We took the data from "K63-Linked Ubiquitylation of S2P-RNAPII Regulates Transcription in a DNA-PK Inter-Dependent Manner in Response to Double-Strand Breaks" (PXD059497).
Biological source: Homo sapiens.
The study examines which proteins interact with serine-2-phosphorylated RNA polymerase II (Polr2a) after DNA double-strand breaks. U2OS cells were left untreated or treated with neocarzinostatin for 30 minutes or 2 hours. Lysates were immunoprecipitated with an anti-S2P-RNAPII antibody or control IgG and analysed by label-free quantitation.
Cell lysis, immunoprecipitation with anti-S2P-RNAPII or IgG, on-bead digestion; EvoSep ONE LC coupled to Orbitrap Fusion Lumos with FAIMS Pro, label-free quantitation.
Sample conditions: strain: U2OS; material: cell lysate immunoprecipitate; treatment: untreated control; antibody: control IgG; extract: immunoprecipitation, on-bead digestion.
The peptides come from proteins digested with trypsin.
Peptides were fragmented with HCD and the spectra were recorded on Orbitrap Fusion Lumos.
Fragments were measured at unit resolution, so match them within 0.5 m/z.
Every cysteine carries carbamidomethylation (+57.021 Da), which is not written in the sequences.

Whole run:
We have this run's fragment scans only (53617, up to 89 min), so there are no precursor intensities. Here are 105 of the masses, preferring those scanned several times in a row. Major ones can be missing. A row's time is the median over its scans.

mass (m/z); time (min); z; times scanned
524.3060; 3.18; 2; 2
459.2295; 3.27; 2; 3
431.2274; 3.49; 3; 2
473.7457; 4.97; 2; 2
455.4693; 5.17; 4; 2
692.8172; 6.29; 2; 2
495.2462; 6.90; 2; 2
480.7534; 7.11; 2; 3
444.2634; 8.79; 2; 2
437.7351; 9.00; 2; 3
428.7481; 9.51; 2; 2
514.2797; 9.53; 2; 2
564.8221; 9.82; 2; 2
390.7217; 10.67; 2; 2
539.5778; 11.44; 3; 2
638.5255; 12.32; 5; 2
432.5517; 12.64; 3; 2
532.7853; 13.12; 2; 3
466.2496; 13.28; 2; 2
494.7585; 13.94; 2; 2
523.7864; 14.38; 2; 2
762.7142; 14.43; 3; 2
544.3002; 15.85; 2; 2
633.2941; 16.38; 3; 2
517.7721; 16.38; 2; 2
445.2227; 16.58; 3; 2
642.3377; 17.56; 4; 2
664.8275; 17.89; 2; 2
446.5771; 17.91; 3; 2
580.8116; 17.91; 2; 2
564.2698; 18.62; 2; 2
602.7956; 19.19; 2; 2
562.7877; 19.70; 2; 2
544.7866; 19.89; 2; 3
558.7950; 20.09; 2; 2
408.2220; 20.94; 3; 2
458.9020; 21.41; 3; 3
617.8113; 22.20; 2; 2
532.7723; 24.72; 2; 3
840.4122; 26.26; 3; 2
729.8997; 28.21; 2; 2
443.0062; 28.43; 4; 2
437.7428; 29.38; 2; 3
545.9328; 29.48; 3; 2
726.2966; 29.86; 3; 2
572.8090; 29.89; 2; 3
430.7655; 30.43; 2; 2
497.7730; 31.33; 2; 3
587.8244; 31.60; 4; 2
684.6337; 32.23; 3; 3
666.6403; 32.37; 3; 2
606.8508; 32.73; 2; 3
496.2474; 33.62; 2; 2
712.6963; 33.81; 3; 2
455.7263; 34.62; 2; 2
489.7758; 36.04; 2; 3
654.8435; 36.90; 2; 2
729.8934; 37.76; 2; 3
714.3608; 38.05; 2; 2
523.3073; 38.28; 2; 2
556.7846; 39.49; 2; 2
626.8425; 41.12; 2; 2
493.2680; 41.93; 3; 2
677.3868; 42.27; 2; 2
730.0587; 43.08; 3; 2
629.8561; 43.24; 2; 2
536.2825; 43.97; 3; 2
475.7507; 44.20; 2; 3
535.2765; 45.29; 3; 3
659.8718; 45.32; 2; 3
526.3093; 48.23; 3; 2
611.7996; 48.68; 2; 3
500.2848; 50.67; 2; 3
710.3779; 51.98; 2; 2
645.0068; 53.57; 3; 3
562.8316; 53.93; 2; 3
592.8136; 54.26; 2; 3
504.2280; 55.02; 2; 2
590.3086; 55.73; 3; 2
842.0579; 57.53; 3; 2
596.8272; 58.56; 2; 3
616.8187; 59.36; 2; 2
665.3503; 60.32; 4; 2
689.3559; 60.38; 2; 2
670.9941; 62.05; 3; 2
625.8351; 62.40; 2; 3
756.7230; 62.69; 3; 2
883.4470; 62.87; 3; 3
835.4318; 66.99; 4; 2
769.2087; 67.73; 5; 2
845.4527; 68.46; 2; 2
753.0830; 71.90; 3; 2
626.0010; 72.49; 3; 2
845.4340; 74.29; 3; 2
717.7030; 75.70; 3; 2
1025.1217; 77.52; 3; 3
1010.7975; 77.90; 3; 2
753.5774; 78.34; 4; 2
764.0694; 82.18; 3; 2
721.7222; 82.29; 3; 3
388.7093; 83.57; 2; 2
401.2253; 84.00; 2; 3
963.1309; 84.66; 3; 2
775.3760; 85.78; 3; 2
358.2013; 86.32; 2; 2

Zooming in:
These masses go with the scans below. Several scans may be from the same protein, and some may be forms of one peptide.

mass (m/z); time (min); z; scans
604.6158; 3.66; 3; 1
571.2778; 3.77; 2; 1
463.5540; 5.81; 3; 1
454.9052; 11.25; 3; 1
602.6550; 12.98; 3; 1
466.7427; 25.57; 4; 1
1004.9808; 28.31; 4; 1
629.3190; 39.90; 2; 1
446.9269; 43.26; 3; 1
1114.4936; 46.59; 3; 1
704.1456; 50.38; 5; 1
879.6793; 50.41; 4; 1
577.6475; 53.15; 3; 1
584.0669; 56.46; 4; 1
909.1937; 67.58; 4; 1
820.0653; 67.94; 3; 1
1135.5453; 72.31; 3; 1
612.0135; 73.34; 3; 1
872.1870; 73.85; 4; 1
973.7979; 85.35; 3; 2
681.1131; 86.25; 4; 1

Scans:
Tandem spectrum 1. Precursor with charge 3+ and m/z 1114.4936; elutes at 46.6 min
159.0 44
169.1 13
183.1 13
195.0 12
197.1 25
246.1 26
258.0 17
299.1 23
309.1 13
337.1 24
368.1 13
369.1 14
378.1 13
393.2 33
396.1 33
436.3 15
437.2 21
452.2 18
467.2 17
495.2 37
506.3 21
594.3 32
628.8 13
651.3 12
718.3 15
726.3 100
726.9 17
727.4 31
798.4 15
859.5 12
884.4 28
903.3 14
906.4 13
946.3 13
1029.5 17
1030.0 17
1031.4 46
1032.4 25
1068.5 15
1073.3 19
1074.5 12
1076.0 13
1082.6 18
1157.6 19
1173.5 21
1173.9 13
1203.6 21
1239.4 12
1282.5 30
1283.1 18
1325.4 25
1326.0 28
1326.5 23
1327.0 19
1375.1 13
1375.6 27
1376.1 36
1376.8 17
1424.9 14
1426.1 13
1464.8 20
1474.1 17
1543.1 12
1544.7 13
Identified fragments: y2 246.1, y3 393.2, y3++ 197.1, y4 506.3, y6 798.4, y20++ 1173.5, y22++ 1282.5, y23++ 1326.0, y23+++ 884.4, y24++ 1375.6, y25++ 1424.9, b2 159.0, b14++ 726.3, b22++ 1157.6, y28-H3PO4++ 1543.1, b4-H3PO4 299.1, b5-H3PO4 396.1, b6-H3PO4 495.2, b7-H3PO4 594.3, b27-H3PO4++ 1426.1, a4 369.1, y15++ or b25+++ 903.3, y16++ or b26+++ 946.3
Best candidate: SAAS(ph)PVVSSMPERASESSSEEKDDYEIFVK [0.85]; alternatively something else [0.15]
Protein: Protein SON (SON, P18583)

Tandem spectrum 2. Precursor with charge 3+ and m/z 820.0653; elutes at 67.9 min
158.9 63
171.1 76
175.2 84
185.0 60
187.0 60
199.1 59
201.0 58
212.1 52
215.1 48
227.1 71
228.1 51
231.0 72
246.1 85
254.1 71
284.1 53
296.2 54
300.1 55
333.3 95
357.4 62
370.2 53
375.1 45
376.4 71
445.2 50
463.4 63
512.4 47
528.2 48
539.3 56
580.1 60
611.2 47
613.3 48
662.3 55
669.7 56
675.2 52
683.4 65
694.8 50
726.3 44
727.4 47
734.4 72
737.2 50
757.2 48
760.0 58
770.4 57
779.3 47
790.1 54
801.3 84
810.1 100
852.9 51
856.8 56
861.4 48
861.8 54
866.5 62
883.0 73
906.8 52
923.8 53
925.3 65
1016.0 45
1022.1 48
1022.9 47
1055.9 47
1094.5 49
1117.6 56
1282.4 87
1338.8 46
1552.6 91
Identified fragments: none
Best candidate: none found

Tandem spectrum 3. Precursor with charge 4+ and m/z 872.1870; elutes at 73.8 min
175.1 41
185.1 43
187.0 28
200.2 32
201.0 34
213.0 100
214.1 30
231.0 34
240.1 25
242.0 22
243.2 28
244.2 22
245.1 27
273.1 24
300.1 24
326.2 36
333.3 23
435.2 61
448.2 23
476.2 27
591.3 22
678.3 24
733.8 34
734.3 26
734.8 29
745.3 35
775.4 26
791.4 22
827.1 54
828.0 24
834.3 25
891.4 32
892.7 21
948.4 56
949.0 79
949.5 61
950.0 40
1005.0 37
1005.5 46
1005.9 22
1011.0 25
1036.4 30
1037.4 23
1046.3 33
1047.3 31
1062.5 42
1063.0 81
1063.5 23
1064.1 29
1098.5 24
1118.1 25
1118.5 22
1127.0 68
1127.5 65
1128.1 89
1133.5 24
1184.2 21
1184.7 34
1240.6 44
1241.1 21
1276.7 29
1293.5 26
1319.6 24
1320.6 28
Identified fragments: y1 175.1, y3 435.2, y5 678.3, y6 775.4, y9 1098.5, y12++ 733.8, y13++ 791.4, y15++ 891.4, y16++ 949.0, y17++ 1005.0, y18++ 1063.0, y19++ 1127.0, y21++ 1240.6, y23++ 1319.6, b2 231.0, y19-H2O++ 1118.1, b2-H2O 213.0
Best candidate: ETLPDSGFSANIEDINEADLVRPLLPKDMER at M+1 [0.98]
Protein: Protein SON (SON, P18583)

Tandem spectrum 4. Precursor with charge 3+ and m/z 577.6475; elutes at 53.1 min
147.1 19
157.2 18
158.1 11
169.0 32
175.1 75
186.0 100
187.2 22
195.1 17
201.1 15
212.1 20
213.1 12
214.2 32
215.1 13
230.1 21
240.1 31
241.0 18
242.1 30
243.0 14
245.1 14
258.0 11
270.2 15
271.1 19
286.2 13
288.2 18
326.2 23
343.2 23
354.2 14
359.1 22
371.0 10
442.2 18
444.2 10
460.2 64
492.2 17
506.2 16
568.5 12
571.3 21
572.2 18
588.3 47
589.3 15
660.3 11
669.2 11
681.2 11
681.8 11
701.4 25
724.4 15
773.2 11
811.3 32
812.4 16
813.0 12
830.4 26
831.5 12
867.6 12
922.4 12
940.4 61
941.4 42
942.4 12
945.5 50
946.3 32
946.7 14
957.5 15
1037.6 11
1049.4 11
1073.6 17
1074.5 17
Identified fragments: y1 175.1, y2 288.2, y3 359.1, y4 460.2, y5 588.3, y6 701.4, y7 830.4, y8 945.5, y9 1073.6, b2 258.0, b3++ 186.0, y5-NH3 571.3, b2-H2O 240.1, b3-NH3 354.2, a2 230.1, a3 343.2, b8-H2O++ or y4-H2O 442.2, y5 iso1 589.3, y7 iso1 831.5, y8 iso1 946.3
Best candidate: QEISSLKDELQTALR [0.99]
Protein: Myosin phosphatase Rho-interacting protein (MPRIP, Q6WCQ1)

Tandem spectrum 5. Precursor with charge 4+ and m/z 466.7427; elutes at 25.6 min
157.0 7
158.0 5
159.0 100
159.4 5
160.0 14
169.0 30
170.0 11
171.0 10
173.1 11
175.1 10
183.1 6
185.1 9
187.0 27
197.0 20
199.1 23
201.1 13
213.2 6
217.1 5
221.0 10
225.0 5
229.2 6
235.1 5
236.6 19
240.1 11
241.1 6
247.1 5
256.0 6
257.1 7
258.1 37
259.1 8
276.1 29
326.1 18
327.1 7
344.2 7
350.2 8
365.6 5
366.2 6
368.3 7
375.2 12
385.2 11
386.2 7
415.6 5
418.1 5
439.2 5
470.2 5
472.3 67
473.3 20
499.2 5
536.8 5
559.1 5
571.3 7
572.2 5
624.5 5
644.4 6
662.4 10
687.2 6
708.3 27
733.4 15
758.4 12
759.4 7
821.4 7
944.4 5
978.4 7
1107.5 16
Identified fragments: y2 276.1, y3 375.2, y4 472.3, y4++ 236.6, y5 571.3, b2 257.1, b7 758.4, b9 978.4, b10 1107.5, y2-H2O 258.1, b2-NH3 240.1, b3-H2O 368.3, b4-H2O 439.2, immonium W 159.0, y4 iso1 473.3, b7 iso1 759.4
Best candidate: KKEADSVYGEWVPVEK [0.99]
Protein: Protein SON (SON, P18583)

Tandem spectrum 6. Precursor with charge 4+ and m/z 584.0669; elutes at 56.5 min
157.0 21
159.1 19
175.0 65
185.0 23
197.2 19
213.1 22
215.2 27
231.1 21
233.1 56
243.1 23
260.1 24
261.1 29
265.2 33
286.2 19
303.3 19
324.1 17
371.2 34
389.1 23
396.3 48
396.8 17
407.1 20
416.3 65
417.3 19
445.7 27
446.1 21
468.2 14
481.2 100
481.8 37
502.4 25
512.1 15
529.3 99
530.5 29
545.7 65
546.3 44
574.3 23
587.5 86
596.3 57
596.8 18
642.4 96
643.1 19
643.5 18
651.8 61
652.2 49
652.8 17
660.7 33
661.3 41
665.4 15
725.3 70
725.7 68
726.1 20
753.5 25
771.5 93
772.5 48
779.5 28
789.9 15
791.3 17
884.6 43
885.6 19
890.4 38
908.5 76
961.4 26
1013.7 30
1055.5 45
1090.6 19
Identified fragments: y1 175.0, y2 303.3, y3 416.3, y4 529.3, y4++ 265.2, y5 642.4, y6 771.5, y7 884.6, y8 1013.7, b3 324.1, b7 791.3, b7++ 396.3, b8 890.4, b8++ 445.7, b9 961.4, b9++ 481.2, b10 1090.6, b10++ 545.7, b11++ 596.3, b12++ 660.7, b13++ 725.3, y1-H2O 157.0, y2-NH3 286.2, y6-H2O 753.5, y3 iso1 417.3, y4 iso1 530.5, y6 iso1 772.5, y7 iso1 885.6
Best candidate: HGERPVDVAETEELELLLKR [0.99]
Protein: Ankyrin repeat domain-containing protein 12 (ANKRD12, Q6UB98)

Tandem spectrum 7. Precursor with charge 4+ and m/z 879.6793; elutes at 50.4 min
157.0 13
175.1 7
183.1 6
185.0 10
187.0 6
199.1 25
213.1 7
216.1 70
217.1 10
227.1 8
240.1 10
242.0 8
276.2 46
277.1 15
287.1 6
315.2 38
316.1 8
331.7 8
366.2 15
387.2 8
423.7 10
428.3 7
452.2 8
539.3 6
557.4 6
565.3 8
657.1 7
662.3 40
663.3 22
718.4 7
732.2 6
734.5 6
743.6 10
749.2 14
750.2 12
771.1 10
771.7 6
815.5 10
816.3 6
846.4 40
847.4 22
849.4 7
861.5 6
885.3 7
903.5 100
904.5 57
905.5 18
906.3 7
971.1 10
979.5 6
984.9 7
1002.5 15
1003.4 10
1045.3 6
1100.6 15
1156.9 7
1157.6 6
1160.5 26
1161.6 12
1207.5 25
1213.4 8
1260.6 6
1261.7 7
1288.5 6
Identified fragments: y1 175.1, y2 276.2, y4++ 240.1, y5 565.3, y6 662.3, y6++ 331.7, y7 749.2, y8 846.4, y8++ 423.7, y9 903.5, y9++ 452.2, y10 1002.5, y13 1288.5, b2 216.1, b3 315.2, b4 428.3, b5 557.4, b11 1260.6, b19+++ 743.6, y1-H2O 157.0, b2-NH3 199.1, b5-H2O 539.3, a3 287.1, b7-NH3 or b21+++ 815.5, y6 iso1 663.3, y8 iso1 847.4, y9 iso1 904.5, y10 iso1 1003.4
Best candidate: SQVIEKFEALDIEKAEHMETNAVGPSPSSDTR [0.99]
Protein: Myosin phosphatase Rho-interacting protein (MPRIP, Q6WCQ1)

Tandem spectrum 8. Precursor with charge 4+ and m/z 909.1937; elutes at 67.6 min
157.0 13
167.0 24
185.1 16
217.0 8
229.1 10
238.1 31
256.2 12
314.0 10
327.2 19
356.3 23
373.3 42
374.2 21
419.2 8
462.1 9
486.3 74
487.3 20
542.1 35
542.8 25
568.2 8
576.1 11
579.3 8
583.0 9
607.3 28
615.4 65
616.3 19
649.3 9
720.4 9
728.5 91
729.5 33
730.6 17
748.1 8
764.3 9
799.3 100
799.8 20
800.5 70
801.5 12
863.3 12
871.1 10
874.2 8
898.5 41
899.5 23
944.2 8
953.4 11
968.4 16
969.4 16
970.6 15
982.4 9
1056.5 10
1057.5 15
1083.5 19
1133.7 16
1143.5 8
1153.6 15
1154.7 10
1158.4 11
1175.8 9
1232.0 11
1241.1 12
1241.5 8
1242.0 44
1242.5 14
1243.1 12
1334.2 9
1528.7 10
Identified fragments: y3 373.3, y4 486.3, y5 615.4, y6 728.5, y7 799.3, y8 898.5, y10 1056.5, y11 1153.6, b9 968.4, b10 1083.5, b10++ 542.1, b14++ 764.3, b22++ 1241.1, y1-H2O 157.0, y4 iso1 487.3, y5 iso1 616.3, y6 iso1 729.5, y8 iso1 899.5, y11 iso1 1154.7
Best candidate: TKSHDDGNIDLESDSFLKFDSEPSAVALELPTR [0.90]
Protein: Protein SON (SON, P18583)

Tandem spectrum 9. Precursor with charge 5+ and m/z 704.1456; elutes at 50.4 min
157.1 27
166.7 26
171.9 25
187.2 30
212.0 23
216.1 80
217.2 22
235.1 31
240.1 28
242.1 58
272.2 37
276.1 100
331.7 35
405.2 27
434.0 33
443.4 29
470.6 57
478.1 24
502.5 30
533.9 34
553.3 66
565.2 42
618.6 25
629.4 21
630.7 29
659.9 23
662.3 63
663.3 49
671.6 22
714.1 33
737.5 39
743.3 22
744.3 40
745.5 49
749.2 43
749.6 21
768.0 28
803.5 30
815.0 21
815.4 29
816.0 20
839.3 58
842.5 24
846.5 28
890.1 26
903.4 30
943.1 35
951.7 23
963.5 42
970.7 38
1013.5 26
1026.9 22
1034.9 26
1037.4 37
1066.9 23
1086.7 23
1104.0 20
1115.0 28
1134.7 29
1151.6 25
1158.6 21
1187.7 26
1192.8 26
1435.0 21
Identified fragments: y2 276.1, y4 478.1, y4++ 240.1, y5 565.2, y6 662.3, y6++ 331.7, y7 749.2, y9 903.4, y18+++ 629.4, b2 216.1, b11++ 630.7, b28+++ 1013.5, y1-H2O 157.1, b7-NH3 or b21+++ 815.4, b19++ or b31+++ 1115.0
Best candidate: SQVIEKFEALDIEKAEHMETNAVGPSPSSDTR at M+1 [0.90]
Protein: Myosin phosphatase Rho-interacting protein (MPRIP, Q6WCQ1)

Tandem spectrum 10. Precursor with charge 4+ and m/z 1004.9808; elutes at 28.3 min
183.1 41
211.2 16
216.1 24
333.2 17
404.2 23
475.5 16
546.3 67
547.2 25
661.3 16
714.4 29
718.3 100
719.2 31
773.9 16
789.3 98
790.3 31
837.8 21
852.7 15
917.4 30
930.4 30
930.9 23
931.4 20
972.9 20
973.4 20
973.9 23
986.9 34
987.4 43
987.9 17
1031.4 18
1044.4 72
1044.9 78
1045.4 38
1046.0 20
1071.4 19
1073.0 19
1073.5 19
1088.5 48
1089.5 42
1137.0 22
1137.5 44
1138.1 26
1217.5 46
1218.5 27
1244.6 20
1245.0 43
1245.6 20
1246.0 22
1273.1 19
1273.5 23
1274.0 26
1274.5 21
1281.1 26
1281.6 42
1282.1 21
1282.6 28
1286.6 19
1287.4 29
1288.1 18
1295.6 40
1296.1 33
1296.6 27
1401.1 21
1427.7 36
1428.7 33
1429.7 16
Identified fragments: y3 333.2, y4 404.2, y7 661.3, y8 718.3, y9 789.3, y10 917.4, y11 1031.4, y12 1088.5, y13 1217.5, y15 1427.7, y15++ 714.4, b13++ 773.9, b14++ 837.8, b16++ 930.4, b17++ 987.4, b18++ 1044.9, b19++ 1073.5, b20++ 1137.5, b22++ 1245.0, b23++ 1295.6, b25++ 1401.1, b37+++ 1281.6, b23-H2O++ 1286.6, y6 or b4 546.3, y8 iso1 719.2, y9 iso1 790.3, y12 iso1 1089.5, y13 iso1 1218.5, y15 iso1 1428.7
Best candidate: FREIQQELSSGRNEGQLN(deam)GETNTPIEGNQAGDAAASAR [0.50]; alternatively FREIQQELSSGRN(deam)EGQLNGETNTPIEGNQAGDAAASAR [0.15]; alternatively FREIQQELSSGRNEGQ(deam)LNGETNTPIEGNQAGDAAASAR [0.10]; alternatively something else [0.25]
These differ only in where the modification sits.
Protein: Protein SON (SON, P18583), if the peptide is right

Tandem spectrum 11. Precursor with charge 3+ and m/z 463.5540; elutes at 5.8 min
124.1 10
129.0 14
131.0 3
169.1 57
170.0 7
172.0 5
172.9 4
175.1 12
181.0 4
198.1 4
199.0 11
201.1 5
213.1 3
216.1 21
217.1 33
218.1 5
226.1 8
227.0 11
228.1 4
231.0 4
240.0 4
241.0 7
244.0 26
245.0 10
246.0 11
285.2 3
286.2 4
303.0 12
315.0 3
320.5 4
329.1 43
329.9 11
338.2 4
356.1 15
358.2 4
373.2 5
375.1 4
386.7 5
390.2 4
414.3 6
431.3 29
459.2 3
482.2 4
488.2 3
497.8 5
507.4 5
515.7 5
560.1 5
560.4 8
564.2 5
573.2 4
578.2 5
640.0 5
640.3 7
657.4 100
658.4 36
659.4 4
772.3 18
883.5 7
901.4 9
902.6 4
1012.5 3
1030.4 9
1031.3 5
Identified fragments: y1 175.1, y2 303.0, y3 431.3, y3++ 216.1, y4 560.4, y5 657.4, y5++ 329.1, y6 772.3, y6++ 386.7, y7 901.4, y8 1030.4, y8++ 515.7, b4 488.2, y2-H2O 285.2, y5-NH3 640.3, b2-H2O 227.0, a2 217.1, y5 iso1 658.4, y8 iso1 1031.3
Best candidate: IMNEEDPEKQR [0.99]
Protein: PAT complex subunit CCDC47 (CCDC47, Q96A33)

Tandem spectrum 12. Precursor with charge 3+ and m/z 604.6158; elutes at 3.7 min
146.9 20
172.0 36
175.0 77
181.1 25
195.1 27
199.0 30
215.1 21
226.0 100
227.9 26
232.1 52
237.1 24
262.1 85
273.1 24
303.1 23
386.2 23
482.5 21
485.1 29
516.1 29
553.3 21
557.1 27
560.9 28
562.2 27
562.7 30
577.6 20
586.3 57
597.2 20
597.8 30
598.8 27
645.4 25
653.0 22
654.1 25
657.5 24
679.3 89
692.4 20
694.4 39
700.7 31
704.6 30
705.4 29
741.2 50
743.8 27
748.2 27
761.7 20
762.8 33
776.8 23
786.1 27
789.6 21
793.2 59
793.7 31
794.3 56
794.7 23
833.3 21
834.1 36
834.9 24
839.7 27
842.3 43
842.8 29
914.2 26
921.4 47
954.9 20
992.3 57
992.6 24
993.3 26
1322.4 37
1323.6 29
Identified fragments: y1 175.0, y2 262.1, y5 679.3, y6 793.2, y7 921.4, y8 992.3, y9++ 560.9, y11 1322.4, y12++ 743.8, y13++ 793.7, y14++ 842.3, b2 226.0, y14-H2O++ 833.3, y11 iso1 1323.6
Best candidate: KPTYSDKAQNCQESR [0.99]
Protein: CWF19-like protein 2 (CWF19L2, Q2TBE0)

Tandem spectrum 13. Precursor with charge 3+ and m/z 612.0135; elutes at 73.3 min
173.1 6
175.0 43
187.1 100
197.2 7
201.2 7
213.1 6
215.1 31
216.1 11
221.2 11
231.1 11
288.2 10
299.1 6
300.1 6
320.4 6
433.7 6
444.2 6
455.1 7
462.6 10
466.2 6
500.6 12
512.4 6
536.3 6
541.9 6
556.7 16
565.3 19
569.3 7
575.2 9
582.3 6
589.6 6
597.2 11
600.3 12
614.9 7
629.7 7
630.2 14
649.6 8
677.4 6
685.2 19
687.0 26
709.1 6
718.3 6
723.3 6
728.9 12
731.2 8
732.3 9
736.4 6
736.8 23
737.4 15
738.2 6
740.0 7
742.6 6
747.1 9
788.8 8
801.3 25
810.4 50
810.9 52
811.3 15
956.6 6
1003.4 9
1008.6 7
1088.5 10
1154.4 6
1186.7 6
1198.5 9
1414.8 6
Identified fragments: y1 175.0, y2 288.2, y3++ 201.2, y7++ 444.2, y8++ 500.6, y9++ 565.3, y10++ 630.2, y12++ 736.8, y13++ 810.9, b2 215.1, y13-H2O++ 801.3, b2-H2O 197.2, a2 187.1, y9-H2O++ or y9-NH3++ 556.7
Best candidate: TLFTLEELRAQMLIR [0.99]
Protein: Unconventional myosin-Id (MYO1D, O94832)

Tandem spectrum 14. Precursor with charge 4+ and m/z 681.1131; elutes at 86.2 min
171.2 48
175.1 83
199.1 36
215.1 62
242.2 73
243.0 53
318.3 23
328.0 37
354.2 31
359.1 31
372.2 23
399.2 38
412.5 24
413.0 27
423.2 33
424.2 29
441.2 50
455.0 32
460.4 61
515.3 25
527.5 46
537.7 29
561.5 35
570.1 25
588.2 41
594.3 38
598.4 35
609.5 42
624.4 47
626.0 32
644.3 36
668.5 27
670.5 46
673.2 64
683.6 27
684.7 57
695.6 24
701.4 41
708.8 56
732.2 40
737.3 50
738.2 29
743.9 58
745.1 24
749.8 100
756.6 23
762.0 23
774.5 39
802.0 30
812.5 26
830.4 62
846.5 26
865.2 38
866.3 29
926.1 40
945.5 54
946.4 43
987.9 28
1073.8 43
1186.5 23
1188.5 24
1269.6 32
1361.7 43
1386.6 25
Against scan 4, this peptide measures about 990.50 Da heavier. The peaks in common include that scan's y1, y3, y4, y5, y6, y7, y8 and y9.
Identified fragments: y1 175.1, y3 359.1, y4 460.4, y5 588.2, y6 701.4, y7 830.4, y8 945.5, y9 1073.8, y13++ 737.3, y14++ 802.0, y20++ 1188.5, b11 1361.7, b2-H2O 199.1, y7-H2O or b21+++ 812.5
Best candidate: ESEIQYLKQEISSLKDELQTALR [0.99]
Protein: Myosin phosphatase Rho-interacting protein (MPRIP, Q6WCQ1)

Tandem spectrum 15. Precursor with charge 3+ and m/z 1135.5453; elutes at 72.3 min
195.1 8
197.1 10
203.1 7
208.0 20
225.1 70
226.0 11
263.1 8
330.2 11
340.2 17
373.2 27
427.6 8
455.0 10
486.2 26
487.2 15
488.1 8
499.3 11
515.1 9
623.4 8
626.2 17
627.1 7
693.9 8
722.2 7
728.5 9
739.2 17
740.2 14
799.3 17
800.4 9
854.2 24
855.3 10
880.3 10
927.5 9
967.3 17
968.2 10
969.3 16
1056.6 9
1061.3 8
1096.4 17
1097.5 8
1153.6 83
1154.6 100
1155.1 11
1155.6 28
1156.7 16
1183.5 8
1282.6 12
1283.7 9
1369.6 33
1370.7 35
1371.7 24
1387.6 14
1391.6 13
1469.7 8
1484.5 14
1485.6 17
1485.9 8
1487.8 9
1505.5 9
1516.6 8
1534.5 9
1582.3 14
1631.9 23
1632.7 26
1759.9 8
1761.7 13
Against scan 8, the neutral mass is about 229.13 Da lighter. Shared peaks include scan 8's y3, y4, y6, y7, y10 and y11. Moved by the same mass, divided by the ion's charge: that scan's b9 to 739.2 (b7 here), b10 to 854.2 (b8 here), b10++ to 427.6 (b8++ here).
Identified fragments: y3 373.2, y4 486.2, y6 728.5, y7 799.3, y10 1056.6, y11 1153.6, y12 1282.6, y13 1369.6, y15 1631.9, y16 1759.9, y16++ 880.3, y21++ 1154.6, b2 225.1, b3 340.2, b4 455.0, b6 626.2, b7 739.2, b8 854.2, b8++ 427.6, b9 967.3, b10 1096.4, b11 1183.5, b28++ 1516.6, b7-NH3 722.2, a2 197.1, b6 iso1 627.1, y7 iso1 800.4, b8 iso1 855.3, b9 iso1 968.2, b10 iso1 1097.5, y12 iso1 1283.7, y13 iso1 1370.7, y15 iso1 1632.7
Best candidate: SHDDGNIDLESDSFLKFDSEPSAVALELPTR [0.99]
Protein: Protein SON (SON, P18583)

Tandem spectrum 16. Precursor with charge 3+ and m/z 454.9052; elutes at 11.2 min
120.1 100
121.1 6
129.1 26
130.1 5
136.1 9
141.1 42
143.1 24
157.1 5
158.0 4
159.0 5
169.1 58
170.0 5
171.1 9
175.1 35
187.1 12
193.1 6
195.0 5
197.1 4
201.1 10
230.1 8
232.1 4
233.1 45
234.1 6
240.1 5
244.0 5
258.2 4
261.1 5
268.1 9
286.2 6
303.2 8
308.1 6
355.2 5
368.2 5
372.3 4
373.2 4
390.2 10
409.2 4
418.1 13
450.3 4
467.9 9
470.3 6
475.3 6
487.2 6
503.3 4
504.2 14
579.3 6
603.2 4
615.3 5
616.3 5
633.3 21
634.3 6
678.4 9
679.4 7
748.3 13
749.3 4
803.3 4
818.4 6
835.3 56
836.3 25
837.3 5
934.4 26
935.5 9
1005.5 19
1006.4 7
Identified fragments: y1 175.1, y2 303.2, y3 390.2, y4 504.2, y5 633.3, y6 748.3, y7 835.3, y7++ 418.1, y8 934.4, y8++ 467.9, y9 1005.5, y9++ 503.3, b2 261.1, y1-H2O 157.1, y2-NH3 286.2, y3-H2O 372.3, y5-NH3 616.3, a2 233.1, immonium F 120.1, y5 iso1 634.3, y6 iso1 749.3, y7 iso1 836.3, y8 iso1 935.5, y9 iso1 1006.4
Best candidate: FLPAVSDENSKR [0.99]
Protein: 28S rRNA (cytosine(4447)-C(5))-methyltransferase (NOP2, P46087)

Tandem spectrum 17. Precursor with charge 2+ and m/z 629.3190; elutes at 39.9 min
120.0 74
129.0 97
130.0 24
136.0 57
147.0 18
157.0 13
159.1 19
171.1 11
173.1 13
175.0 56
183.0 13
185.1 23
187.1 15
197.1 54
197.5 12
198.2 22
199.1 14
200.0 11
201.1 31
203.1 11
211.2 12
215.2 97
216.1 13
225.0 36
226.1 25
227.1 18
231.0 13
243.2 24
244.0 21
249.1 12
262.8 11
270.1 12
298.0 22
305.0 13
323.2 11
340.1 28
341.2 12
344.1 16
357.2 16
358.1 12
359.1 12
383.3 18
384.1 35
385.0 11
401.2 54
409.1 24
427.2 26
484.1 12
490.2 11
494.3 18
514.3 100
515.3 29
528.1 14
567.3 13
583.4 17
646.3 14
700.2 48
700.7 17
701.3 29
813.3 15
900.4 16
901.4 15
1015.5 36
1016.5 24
Identified fragments: y1 175.0, y3 401.2, y4 514.3, y6 700.2, y7 813.3, y8 900.4, y9 1015.5, b2 243.2, y1-H2O 157.0, y3-H2O 383.3, b2-H2O 225.0, b3-H2O 340.1, b4-H2O 427.2, a2 215.2, y4 iso1 515.3, y9 iso1 1016.5
Best candidate: ELDSLADLPER [0.99]
Protein: Ankyrin repeat domain-containing protein 12 (ANKRD12, Q6UB98)

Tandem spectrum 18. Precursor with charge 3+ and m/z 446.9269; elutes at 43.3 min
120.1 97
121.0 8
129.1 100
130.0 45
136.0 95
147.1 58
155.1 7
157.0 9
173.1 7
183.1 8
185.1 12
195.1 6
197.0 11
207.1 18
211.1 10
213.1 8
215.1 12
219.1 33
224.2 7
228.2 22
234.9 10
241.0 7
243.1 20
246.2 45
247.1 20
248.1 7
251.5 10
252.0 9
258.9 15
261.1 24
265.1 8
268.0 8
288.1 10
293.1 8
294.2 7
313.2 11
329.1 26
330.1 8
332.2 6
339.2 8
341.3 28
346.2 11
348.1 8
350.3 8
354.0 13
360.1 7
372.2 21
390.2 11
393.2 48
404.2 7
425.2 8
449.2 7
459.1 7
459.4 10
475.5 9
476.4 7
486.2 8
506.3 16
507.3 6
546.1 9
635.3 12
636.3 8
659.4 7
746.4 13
Identified fragments: y1 147.1, y2 246.2, y3 393.2, y4 506.3, y5 635.3, b2 228.2, b3 341.3, b5++ 288.1, y1-H2O 129.1, y6-H2O 746.4, b2-NH3 211.1, a3 313.2, immonium F 120.1, immonium Y 136.0, y4 iso1 507.3
Best candidate: VKIAYEEIFVK [0.99]
Protein: Tissue factor pathway inhibitor (TFPI, P10646)

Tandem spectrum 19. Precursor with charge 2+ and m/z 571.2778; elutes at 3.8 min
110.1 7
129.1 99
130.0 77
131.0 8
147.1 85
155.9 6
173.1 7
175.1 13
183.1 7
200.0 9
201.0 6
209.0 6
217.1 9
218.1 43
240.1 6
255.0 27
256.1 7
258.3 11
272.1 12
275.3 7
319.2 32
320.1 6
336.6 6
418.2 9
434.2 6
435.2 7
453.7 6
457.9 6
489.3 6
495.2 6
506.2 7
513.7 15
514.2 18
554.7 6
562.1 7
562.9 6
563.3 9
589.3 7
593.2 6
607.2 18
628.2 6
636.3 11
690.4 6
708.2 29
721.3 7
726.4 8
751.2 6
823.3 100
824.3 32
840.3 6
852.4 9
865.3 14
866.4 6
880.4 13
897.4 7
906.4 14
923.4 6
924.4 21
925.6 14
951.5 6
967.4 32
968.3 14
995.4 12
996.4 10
Identified fragments: y1 147.1, y2 218.1, y3 319.2, y4 434.2, y6 636.3, y9++ 514.2, b2 272.1, b3 435.2, b4 506.2, b5 607.2, b6 708.2, b7 823.3, b8 924.4, b9 995.4, y1-H2O 129.1, y2-H2O 200.0, y8-H2O 852.4, b2-NH3 255.0, b3-NH3 418.2, b5-H2O 589.3, b8-H2O 906.4, b7 iso1 824.3
Best candidate: DRYATTDTAK [0.99]
Protein: CWF19-like protein 2 (CWF19L2, Q2TBE0)

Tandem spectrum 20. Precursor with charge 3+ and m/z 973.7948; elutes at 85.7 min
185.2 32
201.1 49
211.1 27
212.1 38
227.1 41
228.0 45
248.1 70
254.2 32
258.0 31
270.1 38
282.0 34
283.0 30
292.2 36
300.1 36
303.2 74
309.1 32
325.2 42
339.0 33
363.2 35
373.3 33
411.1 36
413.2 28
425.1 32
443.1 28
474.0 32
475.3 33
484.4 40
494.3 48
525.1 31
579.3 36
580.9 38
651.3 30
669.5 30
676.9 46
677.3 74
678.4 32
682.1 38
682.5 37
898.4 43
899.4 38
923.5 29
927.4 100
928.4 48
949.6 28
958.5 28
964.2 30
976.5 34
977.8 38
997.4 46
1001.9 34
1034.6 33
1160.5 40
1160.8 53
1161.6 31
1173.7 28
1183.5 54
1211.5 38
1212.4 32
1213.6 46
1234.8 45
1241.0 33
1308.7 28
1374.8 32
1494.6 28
Identified fragments: y2 248.1, y3 363.2, y4 494.3, y6 682.1, y8 898.4, y9 997.4, y11 1183.5, b5++ 254.2, b7 677.3, b10 976.5, b12 1160.5, b12++ 580.9, b10-H2O 958.5, b7 iso1 678.4
Best candidate: SGAKYGLPDSLAILSEMGEVTDGMMDTK at M+3 [0.90]
Protein: PAT complex subunit CCDC47 (CCDC47, Q96A33)

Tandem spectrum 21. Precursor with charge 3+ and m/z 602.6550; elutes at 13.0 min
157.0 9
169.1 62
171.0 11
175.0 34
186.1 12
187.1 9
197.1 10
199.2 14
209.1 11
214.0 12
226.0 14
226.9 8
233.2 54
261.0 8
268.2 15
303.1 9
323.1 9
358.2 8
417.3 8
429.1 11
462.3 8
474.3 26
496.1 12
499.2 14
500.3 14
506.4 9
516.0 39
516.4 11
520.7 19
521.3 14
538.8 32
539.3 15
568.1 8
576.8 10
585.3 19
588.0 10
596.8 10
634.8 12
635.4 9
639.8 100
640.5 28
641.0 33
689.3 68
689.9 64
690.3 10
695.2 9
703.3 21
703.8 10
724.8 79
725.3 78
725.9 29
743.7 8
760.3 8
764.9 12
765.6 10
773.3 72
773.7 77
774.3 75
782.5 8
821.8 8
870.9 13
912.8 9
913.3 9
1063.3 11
Relative to scan 16, this peptide measures about 443.25 Da heavier. Recurring here: scan 16's b2 and y1. Moved by the same mass, divided by the ion's charge: scan 16's y7++ to 639.8 (y11++ here), y8++ to 689.3 (y12++ here), y9++ to 724.8 (y13++ here).
Identified fragments: y1 175.0, y4 462.3, y7++ 417.3, y8++ 474.3, y9++ 538.8, y11++ 639.8, y12++ 689.3, y13++ 724.8, y14++ 773.7, b2 261.0, b3 358.2, b4 429.1, a2 233.2, y14+++ or b14+++ 516.0
Best candidate: FLPAVSDENSKRLSSR [0.99]
Protein: 28S rRNA (cytosine(4447)-C(5))-methyltransferase (NOP2, P46087)

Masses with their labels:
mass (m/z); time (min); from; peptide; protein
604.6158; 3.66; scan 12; KPTYSDKAQNCQESR; CWF19L2
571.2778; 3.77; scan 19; DRYATTDTAK; CWF19L2
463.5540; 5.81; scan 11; IMNEEDPEKQR; CCDC47
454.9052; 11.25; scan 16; FLPAVSDENSKR; NOP2
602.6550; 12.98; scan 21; FLPAVSDENSKRLSSR; NOP2
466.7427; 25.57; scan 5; KKEADSVYGEWVPVEK; SON
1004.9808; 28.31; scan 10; FREIQQELSSGRNEGQLN(deam)GETNTPIEGNQAGDAAASAR (only a guess); SON, if the peptide is right
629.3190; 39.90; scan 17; ELDSLADLPER; ANKRD12
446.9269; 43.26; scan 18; VKIAYEEIFVK; TFPI
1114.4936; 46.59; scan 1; SAAS(ph)PVVSSMPERASESSSEEKDDYEIFVK; SON
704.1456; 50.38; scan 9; SQVIEKFEALDIEKAEHMETNAVGPSPSSDTR at M+1; MPRIP
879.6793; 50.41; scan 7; SQVIEKFEALDIEKAEHMETNAVGPSPSSDTR; MPRIP
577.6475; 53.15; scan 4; QEISSLKDELQTALR; MPRIP
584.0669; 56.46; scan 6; HGERPVDVAETEELELLLKR; ANKRD12
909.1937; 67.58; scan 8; TKSHDDGNIDLESDSFLKFDSEPSAVALELPTR; SON
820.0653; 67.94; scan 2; unknown; -
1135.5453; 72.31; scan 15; SHDDGNIDLESDSFLKFDSEPSAVALELPTR; SON
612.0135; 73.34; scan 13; TLFTLEELRAQMLIR; MYO1D
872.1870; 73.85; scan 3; ETLPDSGFSANIEDINEADLVRPLLPKDMER at M+1; SON
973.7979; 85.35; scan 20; SGAKYGLPDSLAILSEMGEVTDGMMDTK at M+3; CCDC47
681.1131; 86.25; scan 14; ESEIQYLKQEISSLKDELQTALR; MPRIP

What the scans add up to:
- Scans 1, 3, 5, 8 and 15: 5 peptides of Protein SON (SON, P18583). These scans cover residues 140-172, 1714-1744, 1766-1795 and 2185-2200 of its 2426 residues. Scan 10 may belong here too.
- Scans 4, 7, 9 and 14: 3 peptides of Myosin phosphatase Rho-interacting protein (MPRIP, Q6WCQ1). These scans cover residues 301-332 and 910-932 of its 1025 residues.
- Scans 6 and 17: 2 peptides of Ankyrin repeat domain-containing protein 12 (ANKRD12, Q6UB98). These scans cover residues 283-302 and 1262-1272 of its 2062 residues.
- Scans 11 and 20: 2 peptides of PAT complex subunit CCDC47 (CCDC47, Q96A33). These scans cover residues 289-316 and 444-454 of its 483 residues.
- Scans 12 and 19: 2 peptides of CWF19-like protein 2 (CWF19L2, Q2TBE0). These scans cover residues 289-303 and 316-325 of its 894 residues.
- Scans 16 and 21: 2 peptides of 28S rRNA (cytosine(4447)-C(5))-methyltransferase (NOP2, P46087). These scans cover residues 31-46 of its 812 residues.